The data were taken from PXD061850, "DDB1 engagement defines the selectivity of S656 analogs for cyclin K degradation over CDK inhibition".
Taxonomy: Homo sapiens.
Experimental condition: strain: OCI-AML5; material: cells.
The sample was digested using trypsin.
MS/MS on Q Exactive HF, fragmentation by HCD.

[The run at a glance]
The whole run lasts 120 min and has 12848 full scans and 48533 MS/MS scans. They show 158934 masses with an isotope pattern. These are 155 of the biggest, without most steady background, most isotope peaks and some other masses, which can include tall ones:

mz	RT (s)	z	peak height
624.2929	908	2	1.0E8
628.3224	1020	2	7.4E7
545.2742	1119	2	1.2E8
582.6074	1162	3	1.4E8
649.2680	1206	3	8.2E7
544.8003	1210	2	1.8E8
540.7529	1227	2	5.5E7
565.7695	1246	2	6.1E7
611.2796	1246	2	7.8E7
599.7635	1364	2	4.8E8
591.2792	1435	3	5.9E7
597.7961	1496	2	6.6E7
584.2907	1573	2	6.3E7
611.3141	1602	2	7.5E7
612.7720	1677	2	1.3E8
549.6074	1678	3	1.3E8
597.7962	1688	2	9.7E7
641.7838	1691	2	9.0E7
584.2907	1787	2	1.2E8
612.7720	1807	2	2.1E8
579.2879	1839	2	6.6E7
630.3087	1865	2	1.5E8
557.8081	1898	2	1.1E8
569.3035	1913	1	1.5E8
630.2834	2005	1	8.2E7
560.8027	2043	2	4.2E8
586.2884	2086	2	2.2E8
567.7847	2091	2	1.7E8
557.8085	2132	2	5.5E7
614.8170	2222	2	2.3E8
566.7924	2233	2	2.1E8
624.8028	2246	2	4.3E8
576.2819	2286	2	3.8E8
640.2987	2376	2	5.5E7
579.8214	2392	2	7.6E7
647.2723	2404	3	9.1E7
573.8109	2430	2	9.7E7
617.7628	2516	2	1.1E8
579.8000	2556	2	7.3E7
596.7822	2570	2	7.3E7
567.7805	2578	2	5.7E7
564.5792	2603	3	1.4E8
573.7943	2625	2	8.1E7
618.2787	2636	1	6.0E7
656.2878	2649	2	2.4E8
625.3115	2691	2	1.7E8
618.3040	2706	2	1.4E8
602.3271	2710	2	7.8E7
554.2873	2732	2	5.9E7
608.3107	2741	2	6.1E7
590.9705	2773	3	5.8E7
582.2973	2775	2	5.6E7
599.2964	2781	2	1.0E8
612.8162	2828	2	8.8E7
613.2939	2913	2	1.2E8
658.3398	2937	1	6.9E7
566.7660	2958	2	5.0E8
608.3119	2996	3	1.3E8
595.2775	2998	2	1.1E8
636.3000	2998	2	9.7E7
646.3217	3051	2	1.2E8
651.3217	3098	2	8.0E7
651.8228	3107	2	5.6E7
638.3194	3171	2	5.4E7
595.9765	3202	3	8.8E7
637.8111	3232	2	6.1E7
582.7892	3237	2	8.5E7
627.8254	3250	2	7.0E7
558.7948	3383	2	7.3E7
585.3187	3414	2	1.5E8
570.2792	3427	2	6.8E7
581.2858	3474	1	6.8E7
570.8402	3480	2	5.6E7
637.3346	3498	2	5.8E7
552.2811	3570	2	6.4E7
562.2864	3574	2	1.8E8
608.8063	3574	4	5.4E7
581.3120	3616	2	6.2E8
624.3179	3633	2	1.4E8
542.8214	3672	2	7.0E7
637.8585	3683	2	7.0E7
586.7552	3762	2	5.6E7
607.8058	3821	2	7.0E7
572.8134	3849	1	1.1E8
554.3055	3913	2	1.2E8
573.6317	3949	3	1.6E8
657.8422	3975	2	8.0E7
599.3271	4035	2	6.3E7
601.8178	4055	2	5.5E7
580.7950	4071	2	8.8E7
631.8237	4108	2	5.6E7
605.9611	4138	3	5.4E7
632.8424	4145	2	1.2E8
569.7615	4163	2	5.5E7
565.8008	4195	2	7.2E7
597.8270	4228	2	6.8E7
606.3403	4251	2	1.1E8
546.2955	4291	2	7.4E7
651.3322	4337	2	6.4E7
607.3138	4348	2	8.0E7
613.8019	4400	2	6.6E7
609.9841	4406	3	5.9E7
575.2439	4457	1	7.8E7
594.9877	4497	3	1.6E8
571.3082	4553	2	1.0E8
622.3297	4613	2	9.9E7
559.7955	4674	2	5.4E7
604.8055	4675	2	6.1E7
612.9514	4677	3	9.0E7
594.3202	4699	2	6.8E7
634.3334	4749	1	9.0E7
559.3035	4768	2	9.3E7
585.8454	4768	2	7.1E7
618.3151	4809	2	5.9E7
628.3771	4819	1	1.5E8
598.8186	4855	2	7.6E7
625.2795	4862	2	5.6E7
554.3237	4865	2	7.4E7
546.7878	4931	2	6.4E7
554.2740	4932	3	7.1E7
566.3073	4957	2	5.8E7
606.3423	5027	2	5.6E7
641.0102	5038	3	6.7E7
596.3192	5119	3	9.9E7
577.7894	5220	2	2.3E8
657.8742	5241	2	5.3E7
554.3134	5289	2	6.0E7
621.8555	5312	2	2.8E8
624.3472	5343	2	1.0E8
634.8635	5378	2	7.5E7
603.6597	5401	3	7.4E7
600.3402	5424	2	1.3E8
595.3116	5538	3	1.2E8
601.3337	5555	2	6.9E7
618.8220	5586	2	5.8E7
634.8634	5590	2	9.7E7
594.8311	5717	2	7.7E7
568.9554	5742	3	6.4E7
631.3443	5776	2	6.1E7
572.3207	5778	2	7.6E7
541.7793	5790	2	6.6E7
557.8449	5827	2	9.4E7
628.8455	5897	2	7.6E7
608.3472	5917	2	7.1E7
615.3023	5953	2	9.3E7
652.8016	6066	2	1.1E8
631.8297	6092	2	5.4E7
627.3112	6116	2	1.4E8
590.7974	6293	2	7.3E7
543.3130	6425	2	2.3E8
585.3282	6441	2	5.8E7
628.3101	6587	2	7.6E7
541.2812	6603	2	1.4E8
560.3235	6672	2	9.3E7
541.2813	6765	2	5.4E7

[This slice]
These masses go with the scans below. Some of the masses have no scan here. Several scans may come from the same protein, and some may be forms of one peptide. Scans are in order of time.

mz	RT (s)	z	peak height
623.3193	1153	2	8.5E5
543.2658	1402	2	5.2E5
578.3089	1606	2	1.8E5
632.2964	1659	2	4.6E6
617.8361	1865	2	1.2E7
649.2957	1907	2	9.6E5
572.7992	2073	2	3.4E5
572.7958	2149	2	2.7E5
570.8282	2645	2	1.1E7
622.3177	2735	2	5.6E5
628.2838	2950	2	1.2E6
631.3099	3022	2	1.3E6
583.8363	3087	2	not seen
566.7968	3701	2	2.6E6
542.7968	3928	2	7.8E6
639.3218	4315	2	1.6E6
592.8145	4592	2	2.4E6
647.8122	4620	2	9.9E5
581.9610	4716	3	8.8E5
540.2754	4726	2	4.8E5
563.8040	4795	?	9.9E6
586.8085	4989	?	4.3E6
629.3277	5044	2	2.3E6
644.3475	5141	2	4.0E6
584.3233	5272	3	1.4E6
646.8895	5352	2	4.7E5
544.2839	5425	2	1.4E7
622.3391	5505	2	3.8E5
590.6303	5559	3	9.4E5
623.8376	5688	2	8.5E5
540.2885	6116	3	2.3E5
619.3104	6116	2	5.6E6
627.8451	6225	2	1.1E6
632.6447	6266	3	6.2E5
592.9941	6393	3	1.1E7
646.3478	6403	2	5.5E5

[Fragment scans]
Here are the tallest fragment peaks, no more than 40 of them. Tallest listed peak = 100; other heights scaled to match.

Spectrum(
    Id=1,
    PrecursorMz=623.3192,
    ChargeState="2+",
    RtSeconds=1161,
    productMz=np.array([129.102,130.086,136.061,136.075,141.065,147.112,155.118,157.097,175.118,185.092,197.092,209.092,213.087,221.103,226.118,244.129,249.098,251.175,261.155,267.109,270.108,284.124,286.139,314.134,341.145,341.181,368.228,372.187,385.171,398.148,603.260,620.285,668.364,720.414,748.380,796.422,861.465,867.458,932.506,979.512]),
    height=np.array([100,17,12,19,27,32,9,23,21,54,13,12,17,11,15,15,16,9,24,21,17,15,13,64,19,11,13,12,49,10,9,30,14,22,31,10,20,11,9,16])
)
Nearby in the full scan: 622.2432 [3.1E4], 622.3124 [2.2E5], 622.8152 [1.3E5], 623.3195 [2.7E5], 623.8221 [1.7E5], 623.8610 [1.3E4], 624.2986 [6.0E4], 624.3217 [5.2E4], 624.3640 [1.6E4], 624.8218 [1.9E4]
Peak identities:
y1 147.112
y2 261.155
y5 620.285
y6 748.380
y7 861.465
y8 932.506
b2 185.092
b3 314.134
b4 385.171
y1-18 129.102
y1-17 130.086
y2-17 244.129
y3-18 372.187
y5-17 603.260
a2 157.097
a3 286.139
Potential peptides:
1. [Delta:H(2)C(2)]-TGEALKTEENK (prob. 90%)

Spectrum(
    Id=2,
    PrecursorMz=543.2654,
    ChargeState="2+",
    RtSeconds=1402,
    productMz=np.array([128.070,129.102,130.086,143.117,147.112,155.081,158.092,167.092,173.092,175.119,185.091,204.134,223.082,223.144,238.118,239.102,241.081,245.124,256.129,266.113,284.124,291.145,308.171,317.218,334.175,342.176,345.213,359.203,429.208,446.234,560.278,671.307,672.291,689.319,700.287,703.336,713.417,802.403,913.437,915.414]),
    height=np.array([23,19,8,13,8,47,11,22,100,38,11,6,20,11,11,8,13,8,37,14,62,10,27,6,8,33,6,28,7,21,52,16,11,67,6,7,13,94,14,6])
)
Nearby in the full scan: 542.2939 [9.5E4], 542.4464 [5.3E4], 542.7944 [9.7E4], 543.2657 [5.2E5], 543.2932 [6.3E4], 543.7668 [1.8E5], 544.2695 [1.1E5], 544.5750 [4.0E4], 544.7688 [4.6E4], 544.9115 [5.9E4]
Peak identities:
y1 175.119
y3 359.203
y4 446.234
y5 560.278
y6 689.319
y7 802.403
b2 284.124
y1-17 158.092
y2-17 245.124
y3-17 342.176
y4-17 429.208
y6-18 671.307
y6-17 672.291
y8-17 913.437
b2-18 266.113
a1 128.070
a2 256.129
internal SP 185.091
Potential peptides:
1. [Delta:H(2)C(2)]-EQLENSPSR (prob. 90%)

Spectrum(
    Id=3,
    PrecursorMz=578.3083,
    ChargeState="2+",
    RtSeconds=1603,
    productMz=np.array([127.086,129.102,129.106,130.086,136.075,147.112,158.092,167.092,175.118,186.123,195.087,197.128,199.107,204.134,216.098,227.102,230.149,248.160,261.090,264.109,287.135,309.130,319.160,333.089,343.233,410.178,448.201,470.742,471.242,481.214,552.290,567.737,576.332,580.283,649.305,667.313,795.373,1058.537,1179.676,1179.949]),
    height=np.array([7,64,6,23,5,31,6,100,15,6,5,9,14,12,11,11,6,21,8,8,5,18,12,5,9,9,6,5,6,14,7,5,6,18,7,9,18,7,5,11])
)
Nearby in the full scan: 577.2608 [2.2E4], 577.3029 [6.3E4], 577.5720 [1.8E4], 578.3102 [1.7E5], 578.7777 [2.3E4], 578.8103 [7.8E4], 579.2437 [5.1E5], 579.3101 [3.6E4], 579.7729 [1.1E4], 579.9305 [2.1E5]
Peak identities:
y1 147.112
y2 248.160
y5 576.332
b1 195.087
b2 309.130
b3 410.178
b4 481.214
b5 580.283
b6 667.313
b7 795.373
y1-18 129.102
y1-17 130.086
y2-18 230.149
y3-18 343.233
b6-18 649.305
a1 167.092
a5 552.290
internal NT 216.098
internal NTA 287.135
Potential peptides:
1. [Carbamidomethyl]-HNTAVSQLTK (prob. 60%)
2. H[Carbamidomethyl]NTAVSQLTK (prob. 25%)
Localization is not certain.

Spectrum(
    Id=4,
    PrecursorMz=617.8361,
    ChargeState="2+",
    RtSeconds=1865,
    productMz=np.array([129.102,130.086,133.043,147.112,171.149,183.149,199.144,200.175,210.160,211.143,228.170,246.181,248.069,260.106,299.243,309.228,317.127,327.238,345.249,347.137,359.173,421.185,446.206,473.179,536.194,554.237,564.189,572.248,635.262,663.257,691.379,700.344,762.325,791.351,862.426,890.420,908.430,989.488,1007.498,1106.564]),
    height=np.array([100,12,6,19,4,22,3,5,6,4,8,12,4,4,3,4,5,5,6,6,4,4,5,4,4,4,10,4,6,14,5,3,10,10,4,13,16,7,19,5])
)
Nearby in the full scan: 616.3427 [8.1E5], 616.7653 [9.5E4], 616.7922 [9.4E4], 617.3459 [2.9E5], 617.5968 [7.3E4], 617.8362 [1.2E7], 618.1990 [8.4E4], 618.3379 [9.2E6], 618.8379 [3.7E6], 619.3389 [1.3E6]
Peak identities:
y1 147.112
y2 246.181
y3 345.249
y6 691.379
y8 908.430
y9 1007.498
y10 1106.564
b2 228.170
b3 327.238
b7 791.351
b8 890.420
b9 989.488
y1-18 129.102
y1-17 130.086
y8-17(2+) 446.206
b2-18 210.160
b2-17 211.143
b3-18 309.228
a2 200.175
a3 299.243
a8 862.426
internal VV-28 171.149
internal VV 199.144
internal C[Carbamidomethyl]S 248.069
internal C[Carbamidomethyl]V 260.106
internal VGC[Carbamidomethyl] 317.127
internal SC[Carbamidomethyl]V 347.137
internal C[Carbamidomethyl]VV 359.173
immonium C(cam) 133.043
Potential peptides:
1. KVVGC[Carbamidomethyl]SC[Carbamidomethyl]VVVK (prob. 99%)

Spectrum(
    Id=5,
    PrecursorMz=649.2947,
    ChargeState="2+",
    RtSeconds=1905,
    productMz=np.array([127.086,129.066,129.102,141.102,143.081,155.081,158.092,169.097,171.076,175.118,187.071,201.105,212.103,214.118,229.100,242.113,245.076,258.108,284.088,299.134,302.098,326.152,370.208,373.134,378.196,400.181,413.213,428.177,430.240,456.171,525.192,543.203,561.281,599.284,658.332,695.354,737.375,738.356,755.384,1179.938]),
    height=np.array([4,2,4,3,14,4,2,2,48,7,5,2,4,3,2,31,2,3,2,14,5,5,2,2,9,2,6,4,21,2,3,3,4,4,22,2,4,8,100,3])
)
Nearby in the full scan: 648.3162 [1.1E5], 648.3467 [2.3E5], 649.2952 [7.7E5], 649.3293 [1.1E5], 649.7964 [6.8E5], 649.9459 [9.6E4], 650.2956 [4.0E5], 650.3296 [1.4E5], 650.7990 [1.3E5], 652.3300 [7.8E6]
Peak identities:
y1 175.118
y4 430.240
y5 561.281
y6 658.332
y7 755.384
y7(2+) 378.196
b2 171.076
b3 242.113
b4 299.134
b5 428.177
b6 543.203
y1-17 158.092
y4-17 413.213
y7-18 737.375
y7-17 738.356
b6-18 525.192
a2 143.081
a3 214.118
a5 400.181
internal GA 129.066
internal PA-28 141.102
internal PA 169.097
internal GE 187.071
internal PM-28 201.105
internal PM 229.100
internal ED 245.076
internal AGE 258.108
internal GED-18 284.088
internal GED 302.098
internal PPM 326.152
internal AGED 373.134
Potential peptides:
1. [Delta:H(2)C(2)]-SGAGEDPPMPASR (prob. 90%)

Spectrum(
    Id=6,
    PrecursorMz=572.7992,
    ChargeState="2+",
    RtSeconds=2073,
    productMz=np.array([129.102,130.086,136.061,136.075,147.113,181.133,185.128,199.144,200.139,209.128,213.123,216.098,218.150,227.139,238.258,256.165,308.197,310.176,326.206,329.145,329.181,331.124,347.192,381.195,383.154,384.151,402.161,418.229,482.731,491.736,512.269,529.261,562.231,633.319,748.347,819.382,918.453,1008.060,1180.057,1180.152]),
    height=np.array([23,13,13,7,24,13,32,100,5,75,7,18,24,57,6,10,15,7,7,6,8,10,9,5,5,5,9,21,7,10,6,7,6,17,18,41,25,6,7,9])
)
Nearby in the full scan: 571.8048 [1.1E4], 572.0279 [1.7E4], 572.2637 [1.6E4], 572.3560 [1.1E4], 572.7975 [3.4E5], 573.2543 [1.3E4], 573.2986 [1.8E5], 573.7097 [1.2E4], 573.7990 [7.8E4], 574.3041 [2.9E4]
Peak identities:
y1 147.113
y2 218.150
y3 347.192
y4 418.229
y6 633.319
y7 748.347
y8 819.382
y9 918.453
b2 227.139
b3 326.206
b5 512.269
y1-18 129.102
y1-17 130.086
y2-18 200.139
y3-18 329.181
y5-17 529.261
b2-18 209.128
b3-18 308.197
a2 199.144
internal SQ 216.098
internal QAE 329.145
internal DSQ 331.124
internal ADSQ 402.161
Potential peptides:
1. [Delta:H(2)C(2)]-LSVADSQAEAK (prob. 90%)

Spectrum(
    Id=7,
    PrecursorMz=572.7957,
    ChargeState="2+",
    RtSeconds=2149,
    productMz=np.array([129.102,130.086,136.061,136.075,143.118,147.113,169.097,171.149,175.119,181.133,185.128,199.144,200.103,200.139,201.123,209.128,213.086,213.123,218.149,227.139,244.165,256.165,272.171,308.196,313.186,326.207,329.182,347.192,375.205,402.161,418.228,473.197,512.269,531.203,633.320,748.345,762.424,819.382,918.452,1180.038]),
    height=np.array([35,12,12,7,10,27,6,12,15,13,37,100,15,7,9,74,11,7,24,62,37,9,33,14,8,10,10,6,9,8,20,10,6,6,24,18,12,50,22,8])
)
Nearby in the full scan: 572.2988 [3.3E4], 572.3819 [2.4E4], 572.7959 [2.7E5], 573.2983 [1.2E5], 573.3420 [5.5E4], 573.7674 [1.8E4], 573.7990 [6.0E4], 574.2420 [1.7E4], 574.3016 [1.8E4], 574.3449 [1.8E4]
The same precursor as scan 6. Shared peaks include that scan's y1, y2, y3, y4, y6, y7, y8 and y9.
Peak identities:
y1 147.113
y2 218.149
y3 347.192
y4 418.228
y6 633.320
y7 748.345
y8 819.382
y9 918.452
b2 227.139
b3 326.207
b5 512.269
y1-18 129.102
y1-17 130.086
y2-18 200.139
y2-17 201.123
y3-18 329.182
b2-18 209.128
b3-18 308.196
a2 199.144
internal QA 200.103
internal ADSQ 402.161
Potential peptides:
1. [Delta:H(2)C(2)]-LSVADSQAEAK (prob. 85%)

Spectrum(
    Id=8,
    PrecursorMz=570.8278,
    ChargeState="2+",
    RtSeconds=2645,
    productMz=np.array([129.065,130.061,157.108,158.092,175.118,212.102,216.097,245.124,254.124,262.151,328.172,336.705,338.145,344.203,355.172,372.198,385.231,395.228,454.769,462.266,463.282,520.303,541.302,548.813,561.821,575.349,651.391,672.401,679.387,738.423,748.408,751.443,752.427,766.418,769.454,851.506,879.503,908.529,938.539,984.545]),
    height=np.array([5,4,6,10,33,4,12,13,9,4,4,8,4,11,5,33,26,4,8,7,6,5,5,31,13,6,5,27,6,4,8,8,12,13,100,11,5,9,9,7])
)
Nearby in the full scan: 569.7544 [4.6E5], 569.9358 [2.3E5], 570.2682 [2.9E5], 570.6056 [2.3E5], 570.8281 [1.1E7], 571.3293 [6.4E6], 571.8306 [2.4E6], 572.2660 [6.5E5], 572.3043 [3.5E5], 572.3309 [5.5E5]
Peak identities:
y1 175.118
y2 262.151
y4 462.266
y5 575.349
y6 672.401
y6(2+) 336.705
y7 769.454
y7(2+) 385.231
y8(2+) 463.282
y9(2+) 520.303
b2 216.097
b3 372.198
b6 679.387
b7 766.418
b8 879.503
y1-18 157.108
y1-17 158.092
y2-17 245.124
y7-18 751.443
y7-17 752.427
y8-17 908.529
y8-17(2+) 454.769
b3-17 355.172
b7-18 748.408
a3 344.203
a6 651.391
a7 738.423
a8 851.506
precursor-18(2+) 561.821
internal PPLS 395.228
Potential peptides:
1. TNRPPLSLSR (prob. 99%)

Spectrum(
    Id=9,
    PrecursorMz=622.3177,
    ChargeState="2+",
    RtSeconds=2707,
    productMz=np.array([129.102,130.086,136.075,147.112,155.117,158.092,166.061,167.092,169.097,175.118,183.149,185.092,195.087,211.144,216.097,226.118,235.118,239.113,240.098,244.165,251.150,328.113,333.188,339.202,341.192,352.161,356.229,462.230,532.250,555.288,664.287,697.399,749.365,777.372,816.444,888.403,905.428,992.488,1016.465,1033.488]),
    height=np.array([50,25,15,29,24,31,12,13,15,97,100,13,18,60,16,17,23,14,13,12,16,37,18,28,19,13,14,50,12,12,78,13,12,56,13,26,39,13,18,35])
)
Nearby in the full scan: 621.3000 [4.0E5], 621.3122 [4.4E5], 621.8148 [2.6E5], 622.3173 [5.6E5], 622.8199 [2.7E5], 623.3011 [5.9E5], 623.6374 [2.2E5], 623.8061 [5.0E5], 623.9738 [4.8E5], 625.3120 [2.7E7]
Peak identities:
y1 175.118
y3 333.188
y4 462.230
y6 664.287
y7 777.372
y8 905.428
y9 1033.488
b2 211.144
b3 339.202
y1-17 158.092
y8-17 888.403
y9-17 1016.465
a2 183.149
Potential peptides:
1. [Delta:H(2)C(2)]-LAQQISDEASR (prob. 80%)

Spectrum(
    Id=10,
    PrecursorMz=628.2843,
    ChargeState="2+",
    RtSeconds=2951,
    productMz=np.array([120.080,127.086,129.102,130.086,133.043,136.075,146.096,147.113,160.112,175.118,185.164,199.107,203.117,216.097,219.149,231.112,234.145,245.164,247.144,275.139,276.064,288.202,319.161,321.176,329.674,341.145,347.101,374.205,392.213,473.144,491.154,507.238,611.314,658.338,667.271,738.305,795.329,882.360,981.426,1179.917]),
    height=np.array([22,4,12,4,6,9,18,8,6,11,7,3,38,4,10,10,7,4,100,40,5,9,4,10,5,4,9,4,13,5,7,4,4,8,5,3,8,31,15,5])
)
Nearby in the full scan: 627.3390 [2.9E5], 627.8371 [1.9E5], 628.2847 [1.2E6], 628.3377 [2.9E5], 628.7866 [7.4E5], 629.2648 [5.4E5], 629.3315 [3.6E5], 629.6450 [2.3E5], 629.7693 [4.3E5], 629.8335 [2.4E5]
Peak identities:
y1 147.113
y2 234.145
y3 321.176
y4 392.213
y5 507.238
y6 667.271
y7 738.305
y8 795.329
y9 882.360
y10 981.426
b2 275.139
b3 374.205
y1-18 129.102
y1-17 130.086
a2 247.144
internal SGA 216.097
internal C[Carbamidomethyl]D 276.064
internal AC[Carbamidomethyl]D 347.101
immonium F 120.080
immonium C(cam) 133.043
Potential peptides:
1. [Delta:H(2)C(2)]-TFVSGAC[Carbamidomethyl]DASSK (prob. 75%)

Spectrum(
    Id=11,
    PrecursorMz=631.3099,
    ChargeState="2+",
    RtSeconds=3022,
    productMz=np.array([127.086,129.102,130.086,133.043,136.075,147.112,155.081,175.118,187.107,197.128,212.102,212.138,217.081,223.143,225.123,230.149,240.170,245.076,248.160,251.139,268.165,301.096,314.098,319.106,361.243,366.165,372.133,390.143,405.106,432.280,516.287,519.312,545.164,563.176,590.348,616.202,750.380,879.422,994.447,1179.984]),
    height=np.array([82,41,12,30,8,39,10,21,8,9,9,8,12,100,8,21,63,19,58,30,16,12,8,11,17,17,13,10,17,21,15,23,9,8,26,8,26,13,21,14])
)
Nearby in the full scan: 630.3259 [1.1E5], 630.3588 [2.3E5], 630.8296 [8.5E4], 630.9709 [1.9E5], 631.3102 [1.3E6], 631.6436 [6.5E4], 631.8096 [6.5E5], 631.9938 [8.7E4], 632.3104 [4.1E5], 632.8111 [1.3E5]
Peak identities:
y1 147.112
y2 248.160
y3 361.243
y4 432.280
y5 519.312
y6 590.348
y7 750.380
y8 879.422
y9 994.447
b1 155.081
b2 268.165
y1-18 129.102
y1-17 130.086
y2-18 230.149
b2-17 251.139
b3-17 366.165
a1 127.086
a2 240.170
internal DE-28 217.081
internal DE 245.076
internal C[Carbamidomethyl]AS-18 301.096
internal C[Carbamidomethyl]AS 319.106
internal C[Carbamidomethyl]ASA 390.143
internal DEC[Carbamidomethyl] 405.106
immonium C(cam) 133.043
Potential peptides:
1. [Delta:H(2)C(2)]-QLDEC[Carbamidomethyl]ASAITK (prob. 85%)

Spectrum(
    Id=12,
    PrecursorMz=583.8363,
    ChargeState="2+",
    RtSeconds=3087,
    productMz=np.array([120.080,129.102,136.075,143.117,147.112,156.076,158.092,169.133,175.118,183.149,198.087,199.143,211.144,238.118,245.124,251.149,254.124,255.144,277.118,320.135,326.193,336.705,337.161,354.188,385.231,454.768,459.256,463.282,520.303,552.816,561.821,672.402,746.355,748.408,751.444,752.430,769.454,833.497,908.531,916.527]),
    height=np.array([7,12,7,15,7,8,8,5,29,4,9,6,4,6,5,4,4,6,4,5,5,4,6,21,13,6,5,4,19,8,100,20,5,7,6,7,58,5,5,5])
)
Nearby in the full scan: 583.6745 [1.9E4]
Against scan 8, the neutral mass is about 26.02 Da heavier. Shared peaks include scan 8's y1, y6, y6(2+), y7, y7(2+), y8(2+) and y9(2+).
Peak identities:
y1 175.118
y6 672.402
y6(2+) 336.705
y7 769.454
y7(2+) 385.231
y8(2+) 463.282
y9(2+) 520.303
y1-17 158.092
y2-17 245.124
y7-18 751.444
y7-17 752.430
y8-17 908.531
y8-17(2+) 454.768
Potential peptides:
1. [Delta:H(2)C(2)]-TNRPPLSLSR (prob. 90%)

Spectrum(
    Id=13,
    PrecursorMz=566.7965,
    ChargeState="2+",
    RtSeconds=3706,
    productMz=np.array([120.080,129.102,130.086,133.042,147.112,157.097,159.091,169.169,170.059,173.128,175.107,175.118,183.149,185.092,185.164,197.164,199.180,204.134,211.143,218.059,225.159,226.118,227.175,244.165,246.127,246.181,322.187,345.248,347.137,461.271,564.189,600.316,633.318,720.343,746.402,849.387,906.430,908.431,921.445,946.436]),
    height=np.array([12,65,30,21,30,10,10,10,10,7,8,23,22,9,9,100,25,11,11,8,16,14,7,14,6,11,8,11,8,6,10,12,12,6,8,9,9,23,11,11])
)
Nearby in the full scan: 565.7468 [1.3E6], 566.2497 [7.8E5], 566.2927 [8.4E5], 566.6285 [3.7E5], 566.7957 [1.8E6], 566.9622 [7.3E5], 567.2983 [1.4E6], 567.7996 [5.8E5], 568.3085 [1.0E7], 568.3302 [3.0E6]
Peak identities:
y1 147.112
y2 246.181
y3 345.248
y8 908.431
b2 225.159
y1-18 129.102
y1-17 130.086
a2 197.164
internal SC[Carbamidomethyl]V 347.137
immonium C(cam) 133.042
Potential peptides:
1. [Delta:H(2)C(2)]-VVGC[Carbamidomethyl]SC[Carbamidomethyl]VVVK (prob. 40%)

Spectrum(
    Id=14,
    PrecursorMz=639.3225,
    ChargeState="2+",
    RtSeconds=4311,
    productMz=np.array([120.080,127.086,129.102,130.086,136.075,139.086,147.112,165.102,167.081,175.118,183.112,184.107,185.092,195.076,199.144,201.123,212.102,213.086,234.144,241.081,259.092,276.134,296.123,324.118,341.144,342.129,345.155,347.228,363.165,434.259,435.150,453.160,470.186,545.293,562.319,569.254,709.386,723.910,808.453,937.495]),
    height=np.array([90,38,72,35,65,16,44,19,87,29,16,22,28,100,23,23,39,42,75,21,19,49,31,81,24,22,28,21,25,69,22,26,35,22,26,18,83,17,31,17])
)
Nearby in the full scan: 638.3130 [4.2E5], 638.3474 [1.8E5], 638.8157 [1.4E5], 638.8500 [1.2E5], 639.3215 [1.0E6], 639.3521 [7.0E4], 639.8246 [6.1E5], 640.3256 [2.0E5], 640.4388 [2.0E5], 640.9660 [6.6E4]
Peak identities:
y1 147.112
y2 234.144
y3 347.228
y4 434.259
y5 562.319
y6 709.386
y7 808.453
y8 937.495
b2 212.102
b3 341.144
b4 470.186
b5 569.254
y1-18 129.102
y1-17 130.086
y5-17 545.293
b2-17 195.076
b3-17 324.118
b4-17 453.160
a1 127.086
a2 184.107
internal SL-18 183.112
internal SL 201.123
internal EE-18 241.081
internal EE 259.092
internal FQ 276.134
internal FQS-18 345.155
internal FQS 363.165
immonium F 120.080
Potential peptides:
1. [Delta:H(2)C(2)]-QGEEVFQSLSK (prob. 85%)

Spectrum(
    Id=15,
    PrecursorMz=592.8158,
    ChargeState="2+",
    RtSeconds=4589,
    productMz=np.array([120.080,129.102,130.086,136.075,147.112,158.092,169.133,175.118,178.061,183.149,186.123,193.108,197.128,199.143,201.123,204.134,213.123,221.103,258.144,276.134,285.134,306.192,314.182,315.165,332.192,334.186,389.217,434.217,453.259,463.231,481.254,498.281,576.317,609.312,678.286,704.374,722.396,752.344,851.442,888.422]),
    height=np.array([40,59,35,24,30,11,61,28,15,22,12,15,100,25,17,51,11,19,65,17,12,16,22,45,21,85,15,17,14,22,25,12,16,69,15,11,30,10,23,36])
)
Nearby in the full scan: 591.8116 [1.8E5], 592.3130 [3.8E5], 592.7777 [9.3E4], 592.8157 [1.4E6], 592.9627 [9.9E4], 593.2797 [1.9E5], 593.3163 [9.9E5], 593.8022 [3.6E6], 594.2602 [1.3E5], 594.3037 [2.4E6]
Peak identities:
y1 147.112
y2 204.134
y3 332.192
y4 463.231
y5 576.317
y6 704.374
y7 851.442
b2 197.128
b3 334.186
b4 481.254
b5 609.312
b6 722.396
y1-18 129.102
y1-17 130.086
y2-18 186.123
y3-18 314.182
y3-17 315.165
a2 169.133
a3 306.192
a4 453.259
internal FQ 276.134
internal HF 285.134
internal FQL 389.217
immonium F 120.080
Potential peptides:
1. [Delta:H(2)C(2)]-IGHFQLMQGK (prob. 90%)

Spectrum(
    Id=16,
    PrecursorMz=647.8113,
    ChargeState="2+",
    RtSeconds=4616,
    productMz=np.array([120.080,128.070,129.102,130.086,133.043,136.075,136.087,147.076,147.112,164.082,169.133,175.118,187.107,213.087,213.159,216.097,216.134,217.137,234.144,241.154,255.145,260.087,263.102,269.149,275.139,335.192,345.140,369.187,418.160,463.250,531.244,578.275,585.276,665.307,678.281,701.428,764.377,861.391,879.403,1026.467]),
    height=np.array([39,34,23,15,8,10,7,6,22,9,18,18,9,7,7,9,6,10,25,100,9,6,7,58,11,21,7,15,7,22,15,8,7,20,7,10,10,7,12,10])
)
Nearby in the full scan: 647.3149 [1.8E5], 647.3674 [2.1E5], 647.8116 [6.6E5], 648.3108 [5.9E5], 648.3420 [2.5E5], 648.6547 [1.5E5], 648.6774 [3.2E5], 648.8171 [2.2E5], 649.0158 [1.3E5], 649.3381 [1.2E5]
Peak identities:
y1 147.112
y2 234.144
y3 335.192
y5 463.250
y6 578.275
y7 665.307
y8 764.377
y9 879.403
y10 1026.467
b2 269.149
b4 531.244
y1-18 129.102
y1-17 130.086
y2-18 216.134
y9-18 861.391
a2 241.154
internal VS 187.107
internal SDG 260.087
internal FD 263.102
internal DGAT 345.140
immonium F 120.080
Potential peptides:
1. [Delta:H(2)C(2)]-LEFDVSDGATSK (prob. 85%)

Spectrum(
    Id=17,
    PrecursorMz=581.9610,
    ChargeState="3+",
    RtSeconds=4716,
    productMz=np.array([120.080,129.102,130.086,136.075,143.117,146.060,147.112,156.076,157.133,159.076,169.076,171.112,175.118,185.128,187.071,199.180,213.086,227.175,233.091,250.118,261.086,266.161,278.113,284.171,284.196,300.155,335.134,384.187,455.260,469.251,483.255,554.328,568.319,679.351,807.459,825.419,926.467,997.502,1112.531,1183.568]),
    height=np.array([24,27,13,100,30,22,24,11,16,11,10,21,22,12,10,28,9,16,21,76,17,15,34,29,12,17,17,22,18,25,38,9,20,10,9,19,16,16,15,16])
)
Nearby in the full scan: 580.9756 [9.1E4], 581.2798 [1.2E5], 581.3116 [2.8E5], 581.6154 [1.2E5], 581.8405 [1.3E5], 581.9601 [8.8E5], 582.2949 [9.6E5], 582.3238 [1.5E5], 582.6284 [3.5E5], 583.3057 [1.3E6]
Peak identities:
y1 147.112
y2 284.171
y4 469.251
y5 568.319
y7 825.419
y8 926.467
y9 997.502
y10 1112.531
y11 1183.568
b2 278.113
b3 335.134
y1-18 129.102
y1-17 130.086
y2-18 266.161
y6-17 679.351
b2-17 261.086
a2 250.118
internal GI-28 143.117
internal LA-28 157.133
internal AD-28 159.076
internal GI 171.112
internal LA 185.128
internal AD 187.071
internal IL-28 199.180
internal IL 227.175
internal GIL 284.196
internal LAD 300.155
immonium Y 136.075
Potential peptides:
1. NYGILADATEQVGQHK (prob. 99%)

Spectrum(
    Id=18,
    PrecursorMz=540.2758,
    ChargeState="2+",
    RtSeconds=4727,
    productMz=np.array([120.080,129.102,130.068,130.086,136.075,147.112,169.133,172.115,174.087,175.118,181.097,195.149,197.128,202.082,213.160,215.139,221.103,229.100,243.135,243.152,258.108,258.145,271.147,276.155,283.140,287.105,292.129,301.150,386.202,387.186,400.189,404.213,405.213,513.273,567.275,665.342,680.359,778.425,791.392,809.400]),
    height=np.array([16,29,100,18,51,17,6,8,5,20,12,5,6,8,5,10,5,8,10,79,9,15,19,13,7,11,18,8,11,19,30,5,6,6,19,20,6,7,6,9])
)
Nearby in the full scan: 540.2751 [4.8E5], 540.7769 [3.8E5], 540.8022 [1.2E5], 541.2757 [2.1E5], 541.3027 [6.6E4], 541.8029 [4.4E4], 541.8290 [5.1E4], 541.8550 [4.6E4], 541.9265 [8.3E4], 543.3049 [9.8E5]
Peak identities:
y1 147.112
y2 276.155
y3 404.213
y4 567.275
y5 680.359
y6 809.400
b2 271.147
b3 400.189
b4 513.273
y1-18 129.102
y1-17 130.086
y2-18 258.145
y3-18 386.202
y3-17 387.186
y6-18 791.392
a2 243.152
internal EI-28 215.139
internal EI 243.135
internal QE 258.108
internal YQ 292.129
internal IYQ 405.213
immonium Y 136.075
Potential peptides:
1. [Delta:H(2)C(2)]-LMEIYQEK (prob. 90%)

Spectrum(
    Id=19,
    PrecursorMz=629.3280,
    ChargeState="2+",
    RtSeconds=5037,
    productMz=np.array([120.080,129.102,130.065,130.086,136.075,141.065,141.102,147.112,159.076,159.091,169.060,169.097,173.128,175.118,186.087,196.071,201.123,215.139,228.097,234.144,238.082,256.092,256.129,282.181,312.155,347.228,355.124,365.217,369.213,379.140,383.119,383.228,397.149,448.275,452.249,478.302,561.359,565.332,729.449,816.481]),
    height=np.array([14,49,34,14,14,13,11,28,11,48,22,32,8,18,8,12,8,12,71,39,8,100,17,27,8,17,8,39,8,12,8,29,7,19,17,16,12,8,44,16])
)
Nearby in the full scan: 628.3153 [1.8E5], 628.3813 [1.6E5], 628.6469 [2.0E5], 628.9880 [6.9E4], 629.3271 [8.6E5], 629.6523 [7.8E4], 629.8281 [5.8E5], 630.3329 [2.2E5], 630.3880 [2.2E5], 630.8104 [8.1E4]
Peak identities:
y1 147.112
y2 234.144
y3 347.228
y4 448.275
y5 561.359
y7 729.449
y8 816.481
b2 256.092
y1-18 129.102
y1-17 130.086
b2-18 238.082
a2 228.097
internal PA-28 141.102
internal PA 169.097
internal IS-28 173.128
internal IS 201.123
internal LT 215.139
internal SPA 256.129
internal PAL 282.181
internal SPAL 369.213
internal PALT 383.228
immonium W 159.091
Potential peptides:
1. [Delta:H(2)C(2)]-DNWSPALTISK (prob. 85%)

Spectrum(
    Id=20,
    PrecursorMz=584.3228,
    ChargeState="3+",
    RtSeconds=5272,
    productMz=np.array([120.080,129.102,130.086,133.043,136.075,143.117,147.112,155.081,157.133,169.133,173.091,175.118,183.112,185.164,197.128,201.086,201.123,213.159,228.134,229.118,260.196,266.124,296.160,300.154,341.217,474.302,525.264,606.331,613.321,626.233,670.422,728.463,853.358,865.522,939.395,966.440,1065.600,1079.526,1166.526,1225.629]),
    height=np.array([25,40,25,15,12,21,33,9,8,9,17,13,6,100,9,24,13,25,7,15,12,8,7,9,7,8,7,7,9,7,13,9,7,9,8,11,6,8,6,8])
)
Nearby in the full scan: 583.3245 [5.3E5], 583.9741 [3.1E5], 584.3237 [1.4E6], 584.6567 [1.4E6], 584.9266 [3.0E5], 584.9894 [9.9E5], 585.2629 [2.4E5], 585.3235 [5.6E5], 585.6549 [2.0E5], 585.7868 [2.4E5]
Peak identities:
y1 147.112
y2 260.196
y6 728.463
y7 865.522
y9 1065.600
y10 1225.629
y10(2+) 613.321
b2 213.159
y1-18 129.102
y1-17 130.086
a2 185.164
internal VEA 300.154
internal INL 341.217
immonium C(cam) 133.043
Potential peptides:
1. LVEALC[Carbamidomethyl]AEHQINLIK (prob. 99%)

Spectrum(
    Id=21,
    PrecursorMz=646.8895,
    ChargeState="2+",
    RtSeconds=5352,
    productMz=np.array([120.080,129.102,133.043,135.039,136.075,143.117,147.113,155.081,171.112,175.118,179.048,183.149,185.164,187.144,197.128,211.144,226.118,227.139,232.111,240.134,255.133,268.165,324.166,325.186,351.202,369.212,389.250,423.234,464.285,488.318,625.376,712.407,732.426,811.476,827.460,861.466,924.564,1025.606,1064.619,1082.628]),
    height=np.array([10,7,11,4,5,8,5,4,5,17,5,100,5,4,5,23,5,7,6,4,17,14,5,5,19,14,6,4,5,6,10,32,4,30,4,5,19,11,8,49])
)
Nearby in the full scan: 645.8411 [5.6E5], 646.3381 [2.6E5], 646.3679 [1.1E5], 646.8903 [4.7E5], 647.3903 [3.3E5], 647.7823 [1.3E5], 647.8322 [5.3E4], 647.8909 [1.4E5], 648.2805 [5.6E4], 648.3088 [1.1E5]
Peak identities:
y1 175.118
y3 389.250
y4 488.318
y5 625.376
y6 712.407
y7 811.476
y8 924.564
y9 1025.606
y10 1082.628
b2 211.144
b3 268.165
b4 369.212
y10-18 1064.619
b4-18 351.202
b5-18 464.285
a2 183.149
internal LG-28 143.117
internal LG 171.112
internal VSH 324.166
internal VSHV 423.234
Potential peptides:
1. [Delta:H(2)C(2)]-ALGTLVSHVTLR (prob. 75%)

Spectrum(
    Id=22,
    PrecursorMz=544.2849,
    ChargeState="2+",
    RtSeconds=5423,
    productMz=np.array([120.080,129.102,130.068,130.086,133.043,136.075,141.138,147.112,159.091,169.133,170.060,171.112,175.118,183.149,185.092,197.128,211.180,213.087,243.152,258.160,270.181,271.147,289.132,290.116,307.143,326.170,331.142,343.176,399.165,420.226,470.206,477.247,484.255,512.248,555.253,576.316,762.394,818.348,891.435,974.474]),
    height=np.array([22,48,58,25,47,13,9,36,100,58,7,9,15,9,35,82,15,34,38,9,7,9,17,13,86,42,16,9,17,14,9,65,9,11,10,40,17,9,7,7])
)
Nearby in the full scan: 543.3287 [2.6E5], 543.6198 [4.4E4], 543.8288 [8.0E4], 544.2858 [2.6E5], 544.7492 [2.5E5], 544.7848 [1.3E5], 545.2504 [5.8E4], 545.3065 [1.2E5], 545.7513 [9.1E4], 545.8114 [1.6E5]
Peak identities:
y1 147.112
y2 307.143
y3 420.226
y4 477.247
y5 576.316
y6 762.394
y7 891.435
b2 197.128
b3 326.170
b4 512.248
y1-18 129.102
y1-17 130.086
y2-18 289.132
y2-17 290.116
a2 169.133
a4 484.255
internal GL 171.112
internal VGL 270.181
internal GLC[Carbamidomethyl] 331.142
internal WVG 343.176
immonium C(cam) 133.043
immonium W 159.091
Potential peptides:
1. [Delta:H(2)C(2)]-LGEWVGLC[Carbamidomethyl]K (prob. 85%)

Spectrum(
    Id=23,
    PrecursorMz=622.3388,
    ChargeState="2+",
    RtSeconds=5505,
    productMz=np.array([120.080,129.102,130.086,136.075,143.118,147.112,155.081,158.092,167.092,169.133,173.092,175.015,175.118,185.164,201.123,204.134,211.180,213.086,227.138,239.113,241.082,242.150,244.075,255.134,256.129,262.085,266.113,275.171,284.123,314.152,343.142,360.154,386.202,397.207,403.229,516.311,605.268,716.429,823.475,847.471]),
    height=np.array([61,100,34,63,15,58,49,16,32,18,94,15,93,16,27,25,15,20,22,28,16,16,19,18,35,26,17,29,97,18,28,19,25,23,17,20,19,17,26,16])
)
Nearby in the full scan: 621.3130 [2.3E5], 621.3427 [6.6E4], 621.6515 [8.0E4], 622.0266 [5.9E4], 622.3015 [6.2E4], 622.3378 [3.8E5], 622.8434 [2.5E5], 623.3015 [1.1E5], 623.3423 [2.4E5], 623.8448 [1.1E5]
Peak identities:
y1 147.112
y2 204.134
y3 275.171
y4 403.229
y5 516.311
y7 716.429
y8 847.471
b2 284.123
b3 397.207
y1-18 129.102
y1-17 130.086
y4-17 386.202
b2-18 266.113
a2 256.129
Potential peptides:
1. [Delta:H(2)C(2)]-EQLMTVLQAGK (prob. 90%)

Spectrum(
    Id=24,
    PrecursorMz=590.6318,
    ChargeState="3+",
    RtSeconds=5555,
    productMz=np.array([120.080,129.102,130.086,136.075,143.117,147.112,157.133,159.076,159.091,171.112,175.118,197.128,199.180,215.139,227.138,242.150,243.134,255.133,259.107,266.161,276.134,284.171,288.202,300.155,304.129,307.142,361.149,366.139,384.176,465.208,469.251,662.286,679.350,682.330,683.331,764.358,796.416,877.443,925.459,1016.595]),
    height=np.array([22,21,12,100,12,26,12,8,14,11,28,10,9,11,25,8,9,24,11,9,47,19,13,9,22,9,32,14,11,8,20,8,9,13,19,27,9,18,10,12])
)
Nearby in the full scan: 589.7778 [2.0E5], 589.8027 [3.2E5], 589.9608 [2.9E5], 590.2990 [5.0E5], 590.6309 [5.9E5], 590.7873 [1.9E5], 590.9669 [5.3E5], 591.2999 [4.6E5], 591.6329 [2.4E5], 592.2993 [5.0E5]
Peak identities:
y1 147.112
y2 284.171
y4 469.251
b2 304.129
b3 361.149
y1-18 129.102
y1-17 130.086
y2-18 266.161
y6-17 679.350
a2 276.134
internal GI-28 143.117
internal GI 171.112
internal LAD 300.155
immonium Y 136.075
Potential peptides:
1. [Delta:H(2)C(2)]-NYGILADATEQVGQHK (prob. 40%)

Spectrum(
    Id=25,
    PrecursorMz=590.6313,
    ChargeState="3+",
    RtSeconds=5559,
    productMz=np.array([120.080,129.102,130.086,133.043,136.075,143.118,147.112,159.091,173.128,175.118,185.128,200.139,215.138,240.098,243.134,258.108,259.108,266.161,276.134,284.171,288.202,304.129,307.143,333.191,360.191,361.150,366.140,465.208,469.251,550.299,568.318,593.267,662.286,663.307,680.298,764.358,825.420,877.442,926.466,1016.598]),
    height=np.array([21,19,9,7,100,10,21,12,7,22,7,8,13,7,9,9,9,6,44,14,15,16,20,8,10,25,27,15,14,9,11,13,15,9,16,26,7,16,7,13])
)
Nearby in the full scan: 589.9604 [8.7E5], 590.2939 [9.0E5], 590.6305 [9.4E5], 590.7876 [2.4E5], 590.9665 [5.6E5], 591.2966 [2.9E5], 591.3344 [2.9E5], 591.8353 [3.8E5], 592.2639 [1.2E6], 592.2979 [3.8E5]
Relative to scan 17, this peptide measures about 26.01 Da heavier. Recurring here: scan 17's y1, y2, y4, y5, y7 and y8. Moved by the same mass: that scan's b2 to 304.129, b3 to 361.150.
Peak identities:
y1 147.112
y2 284.171
y4 469.251
y5 568.318
y7 825.420
y8 926.466
b2 304.129
b3 361.150
y1-18 129.102
y1-17 130.086
y2-18 266.161
a2 276.134
internal LA 185.128
internal EQ-18 240.098
internal EQ 258.108
immonium Y 136.075
Potential peptides:
1. [Delta:H(2)C(2)]-NYGILADATEQVGQHK (prob. 85%)

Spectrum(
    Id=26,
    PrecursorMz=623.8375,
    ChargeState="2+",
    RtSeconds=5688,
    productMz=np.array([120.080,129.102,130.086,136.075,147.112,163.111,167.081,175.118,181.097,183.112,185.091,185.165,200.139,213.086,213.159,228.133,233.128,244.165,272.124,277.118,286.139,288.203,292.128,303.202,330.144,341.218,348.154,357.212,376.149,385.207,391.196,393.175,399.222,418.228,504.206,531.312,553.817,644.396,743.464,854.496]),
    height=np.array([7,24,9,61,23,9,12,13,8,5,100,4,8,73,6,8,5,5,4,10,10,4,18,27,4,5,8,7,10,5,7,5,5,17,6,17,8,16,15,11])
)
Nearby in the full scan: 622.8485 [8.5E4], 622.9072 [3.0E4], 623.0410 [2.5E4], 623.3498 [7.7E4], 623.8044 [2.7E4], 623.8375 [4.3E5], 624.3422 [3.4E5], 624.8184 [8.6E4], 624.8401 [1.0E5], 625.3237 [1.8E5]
Peak identities:
y1 147.112
y3 303.202
y4 418.228
y5 531.312
y6 644.396
y7 743.464
b2 213.086
b3 376.149
b4 504.206
y1-18 129.102
y1-17 130.086
y8-17 854.496
a2 185.091
a3 348.154
internal VI-28 185.165
internal QV-28 200.139
internal VI 213.159
internal QV 228.133
internal DGV 272.124
internal LDG 286.139
internal YQ 292.128
internal QVI 341.218
internal LDGV 385.207
internal YQV 391.196
internal ILDG 399.222
immonium Y 136.075
Potential peptides:
1. [Delta:H(2)C(2)]-DAYQVILDGVK (prob. 85%)

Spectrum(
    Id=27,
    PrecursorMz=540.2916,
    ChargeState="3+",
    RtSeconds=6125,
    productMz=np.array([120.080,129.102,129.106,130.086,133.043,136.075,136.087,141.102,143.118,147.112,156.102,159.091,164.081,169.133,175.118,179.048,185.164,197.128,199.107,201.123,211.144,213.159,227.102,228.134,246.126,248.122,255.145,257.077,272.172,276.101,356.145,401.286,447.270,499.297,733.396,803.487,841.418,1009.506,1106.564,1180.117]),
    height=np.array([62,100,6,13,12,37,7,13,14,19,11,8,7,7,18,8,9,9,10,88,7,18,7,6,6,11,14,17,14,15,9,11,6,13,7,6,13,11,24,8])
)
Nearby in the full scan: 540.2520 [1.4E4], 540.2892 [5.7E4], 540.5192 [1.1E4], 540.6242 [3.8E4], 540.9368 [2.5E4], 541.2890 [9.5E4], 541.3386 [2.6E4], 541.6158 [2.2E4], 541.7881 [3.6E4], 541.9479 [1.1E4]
Peak identities:
y1 175.118
y2 272.172
y4 499.297
y6 733.396
y8 1009.506
y9 1106.564
y2-17 255.145
a2 201.123
immonium F 120.080
Potential peptides:
1. DIGVKPEFSFNIPR (prob. 90%)

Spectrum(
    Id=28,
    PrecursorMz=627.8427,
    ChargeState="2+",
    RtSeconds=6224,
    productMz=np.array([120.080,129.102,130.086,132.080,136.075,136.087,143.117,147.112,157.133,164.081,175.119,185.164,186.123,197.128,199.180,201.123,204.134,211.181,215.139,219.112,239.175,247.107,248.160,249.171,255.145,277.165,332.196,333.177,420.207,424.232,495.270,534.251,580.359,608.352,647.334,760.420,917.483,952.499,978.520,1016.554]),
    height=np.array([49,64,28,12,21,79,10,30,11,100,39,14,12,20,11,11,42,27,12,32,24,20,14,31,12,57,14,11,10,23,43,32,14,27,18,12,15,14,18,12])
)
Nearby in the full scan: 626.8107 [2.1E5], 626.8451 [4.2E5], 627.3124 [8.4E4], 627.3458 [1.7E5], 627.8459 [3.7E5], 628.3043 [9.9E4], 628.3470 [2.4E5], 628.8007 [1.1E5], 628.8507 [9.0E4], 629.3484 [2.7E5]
Peak identities:
y1 147.112
y2 204.134
y3 333.177
y4 420.207
y6 534.251
y7 647.334
y8 760.420
y10 978.520
b1 164.081
b2 277.165
b3 424.232
b4 495.270
b5 608.352
y1-18 129.102
y1-17 130.086
y2-18 186.123
a1 136.087
a2 249.171
a5 580.359
internal FA 219.112
internal LFA 332.196
immonium F 120.080
Potential peptides:
1. [Delta:H(2)C(2)]-HLFAILGGSEGK (prob. 90%)

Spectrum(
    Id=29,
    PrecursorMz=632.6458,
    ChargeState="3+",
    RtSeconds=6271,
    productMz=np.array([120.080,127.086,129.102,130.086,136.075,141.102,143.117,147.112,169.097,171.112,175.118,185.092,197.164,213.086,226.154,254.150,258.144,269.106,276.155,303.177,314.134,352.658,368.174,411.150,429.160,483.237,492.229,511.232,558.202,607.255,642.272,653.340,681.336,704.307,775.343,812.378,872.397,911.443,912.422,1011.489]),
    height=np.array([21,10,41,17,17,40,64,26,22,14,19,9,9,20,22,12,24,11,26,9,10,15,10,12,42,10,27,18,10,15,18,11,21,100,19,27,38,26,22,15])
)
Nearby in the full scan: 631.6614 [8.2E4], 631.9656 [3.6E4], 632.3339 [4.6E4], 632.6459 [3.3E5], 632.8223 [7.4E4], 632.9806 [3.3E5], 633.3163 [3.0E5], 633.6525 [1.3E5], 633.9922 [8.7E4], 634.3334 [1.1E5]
Peak identities:
y1 147.112
y2 276.155
y4 492.229
y5 607.255
y6 704.307
y6(2+) 352.658
y7 775.343
y8 872.397
b2 171.112
b6 681.336
b7 812.378
b8 911.443
y1-18 129.102
y1-17 130.086
y2-18 258.144
a2 143.117
a6 653.340
internal PA-28 141.102
internal PA 169.097
internal PD-28 185.092
internal PD 213.086
internal HM 269.106
internal PDT 314.134
internal HMV 368.174
internal PDTD 429.160
internal MELH 511.232
internal PDTDE 558.202
Potential peptides:
1. GLMELHMVLPAPDTDEK (prob. 99%)

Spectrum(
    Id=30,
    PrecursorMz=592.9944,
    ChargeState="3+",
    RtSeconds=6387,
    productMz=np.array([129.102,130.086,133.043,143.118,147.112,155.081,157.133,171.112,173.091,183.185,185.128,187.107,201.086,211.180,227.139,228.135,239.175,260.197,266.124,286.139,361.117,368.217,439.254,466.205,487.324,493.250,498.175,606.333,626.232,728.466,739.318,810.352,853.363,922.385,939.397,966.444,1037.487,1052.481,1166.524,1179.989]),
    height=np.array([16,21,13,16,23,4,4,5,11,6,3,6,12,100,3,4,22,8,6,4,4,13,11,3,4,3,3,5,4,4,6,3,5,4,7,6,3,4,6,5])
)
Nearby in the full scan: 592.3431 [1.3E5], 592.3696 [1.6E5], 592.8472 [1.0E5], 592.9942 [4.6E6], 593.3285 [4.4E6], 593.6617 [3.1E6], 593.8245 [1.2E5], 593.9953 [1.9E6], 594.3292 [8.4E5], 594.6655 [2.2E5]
Against scan 20, the neutral mass is about 26.01 Da heavier. Shared peaks include that scan's y1, y2 and y6. Moved by the same mass: that scan's b2 to 239.175.
Peak identities:
y1 147.112
y2 260.197
y4 487.324
y6 728.466
b2 239.175
b3 368.217
b4 439.254
y1-18 129.102
y1-17 130.086
a2 211.180
internal AL-28 157.133
internal EA-28 173.091
internal AL 185.128
internal EA 201.086
internal IN 228.135
internal HQ 266.124
internal C[Carbamidomethyl]AE 361.117
internal AEHQ 466.205
internal HQIN 493.250
internal C[Carbamidomethyl]AEH 498.175
immonium C(cam) 133.043
Potential peptides:
1. [Delta:H(2)C(2)]-LVEALC[Carbamidomethyl]AEHQINLIK (prob. 90%)

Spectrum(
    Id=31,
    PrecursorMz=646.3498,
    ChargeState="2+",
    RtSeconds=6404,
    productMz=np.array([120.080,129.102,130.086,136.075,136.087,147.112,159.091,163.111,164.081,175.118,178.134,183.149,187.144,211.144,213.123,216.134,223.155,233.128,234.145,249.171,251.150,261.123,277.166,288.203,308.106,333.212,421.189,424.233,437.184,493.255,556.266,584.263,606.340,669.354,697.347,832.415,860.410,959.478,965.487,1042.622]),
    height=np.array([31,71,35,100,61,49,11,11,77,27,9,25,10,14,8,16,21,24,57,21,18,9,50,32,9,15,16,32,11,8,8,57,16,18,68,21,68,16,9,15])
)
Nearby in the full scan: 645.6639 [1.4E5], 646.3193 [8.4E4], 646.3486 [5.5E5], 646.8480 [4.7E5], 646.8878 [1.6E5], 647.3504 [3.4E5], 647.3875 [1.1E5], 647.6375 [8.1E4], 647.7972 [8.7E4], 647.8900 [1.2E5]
Peak identities:
y1 147.112
y2 234.145
y3 333.212
b1 164.081
b2 277.166
b3 424.233
b4 584.263
b5 697.347
b6 860.410
b7 959.478
y1-18 129.102
y1-17 130.086
y2-18 216.134
a1 136.087
a2 249.171
a4 556.266
a5 669.354
a6 832.415
internal FC[Carbamidomethyl] 308.106
internal LFC[Carbamidomethyl] 421.189
internal C[Carbamidomethyl]LY 437.184
immonium F 120.080
immonium Y 136.075
Potential peptides:
1. [Delta:H(2)C(2)]-HLFC[Carbamidomethyl]LYVVSK (prob. 90%)

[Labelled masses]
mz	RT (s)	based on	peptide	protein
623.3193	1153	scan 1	[Delta:H(2)C(2)]-TGEALKTEENK	API5
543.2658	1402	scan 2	[Delta:H(2)C(2)]-EQLENSPSR	CCNT1
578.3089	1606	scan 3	[Carbamidomethyl]-HNTAVSQLTK (site uncertain)	SMC4
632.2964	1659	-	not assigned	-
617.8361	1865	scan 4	KVVGC[Carbamidomethyl]SC[Carbamidomethyl]VVVK	RPS12
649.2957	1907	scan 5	[Delta:H(2)C(2)]-SGAGEDPPMPASR	TACC3
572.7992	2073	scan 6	[Delta:H(2)C(2)]-LSVADSQAEAK	GCN1
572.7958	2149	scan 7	[Delta:H(2)C(2)]-LSVADSQAEAK	GCN1
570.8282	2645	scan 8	TNRPPLSLSR	RPL18
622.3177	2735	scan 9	[Delta:H(2)C(2)]-LAQQISDEASR (uncertain)	USP9X, if the peptide is right
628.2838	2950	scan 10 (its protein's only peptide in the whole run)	[Delta:H(2)C(2)]-TFVSGAC[Carbamidomethyl]DASSK (uncertain)	GNB4, if the peptide is right (rests on one peptide)
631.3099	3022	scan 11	[Delta:H(2)C(2)]-QLDEC[Carbamidomethyl]ASAITK	SMC4
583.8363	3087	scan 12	[Delta:H(2)C(2)]-TNRPPLSLSR	RPL18
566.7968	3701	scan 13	[Delta:H(2)C(2)]-VVGC[Carbamidomethyl]SC[Carbamidomethyl]VVVK (only a guess)	RPS12, if the peptide is right
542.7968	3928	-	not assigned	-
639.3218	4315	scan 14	[Delta:H(2)C(2)]-QGEEVFQSLSK	GCN1
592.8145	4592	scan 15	[Delta:H(2)C(2)]-IGHFQLMQGK	IVD
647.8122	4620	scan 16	[Delta:H(2)C(2)]-LEFDVSDGATSK	TACC3
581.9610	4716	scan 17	NYGILADATEQVGQHK	API5
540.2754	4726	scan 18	[Delta:H(2)C(2)]-LMEIYQEK	GCN1
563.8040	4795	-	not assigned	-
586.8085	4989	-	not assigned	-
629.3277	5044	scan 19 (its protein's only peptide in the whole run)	[Delta:H(2)C(2)]-DNWSPALTISK	UBE2E1 (or a close relative) (rests on one peptide)
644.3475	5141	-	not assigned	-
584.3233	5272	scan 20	LVEALC[Carbamidomethyl]AEHQINLIK	RPS12
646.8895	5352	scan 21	[Delta:H(2)C(2)]-ALGTLVSHVTLR (uncertain)	GCN1, if the peptide is right
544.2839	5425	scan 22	[Delta:H(2)C(2)]-LGEWVGLC[Carbamidomethyl]K	RPS12
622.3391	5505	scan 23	[Delta:H(2)C(2)]-EQLMTVLQAGK	MYBBP1A
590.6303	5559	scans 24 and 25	[Delta:H(2)C(2)]-NYGILADATEQVGQHK	API5
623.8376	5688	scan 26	[Delta:H(2)C(2)]-DAYQVILDGVK	API5
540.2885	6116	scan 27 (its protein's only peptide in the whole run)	DIGVKPEFSFNIPR	ANKRD27 (rests on one peptide)
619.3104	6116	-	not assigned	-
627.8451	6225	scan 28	[Delta:H(2)C(2)]-HLFAILGGSEGK	GCN1
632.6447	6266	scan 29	GLMELHMVLPAPDTDEK	GCN1
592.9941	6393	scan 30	[Delta:H(2)C(2)]-LVEALC[Carbamidomethyl]AEHQINLIK	RPS12
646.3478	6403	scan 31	[Delta:H(2)C(2)]-HLFC[Carbamidomethyl]LYVVSK	CPT1A

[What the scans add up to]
- Scans 1, 17, 25 and 26: 3 peptides of Apoptosis inhibitor 5 (API5, Q9BZZ5). These scans cover residues 10-36 and 399-409 of its 524 residues. Scan 24 may belong here too.
- Scans 3 and 11: 2 peptides of Structural maintenance of chromosomes protein 4 (SMC4, Q9NTJ3). These scans cover residues 513-522 and 912-922 of its 1288 residues.
- Scans 4, 20, 22 and 30: 3 peptides of Small ribosomal subunit protein eS12 (RPS12, P25398). These scans cover residues 64-78, 85-93 and 102-112 of its 132 residues. Scan 13 may belong here too.
- Scans 5 and 16: 2 peptides of Transforming acidic coiled-coil-containing protein 3 (TACC3, Q9Y6A5). These scans cover residues 338-349 and 388-400 of its 838 residues.
- Scans 6, 7, 14, 18, 28 and 29: 5 peptides of Stalled ribosome sensor GCN1 (GCN1, Q92616). These scans cover residues 341-352, 499-509, 1105-1121, 1201-1208 and 2624-2634 of its 2671 residues. Scan 21 may belong here too.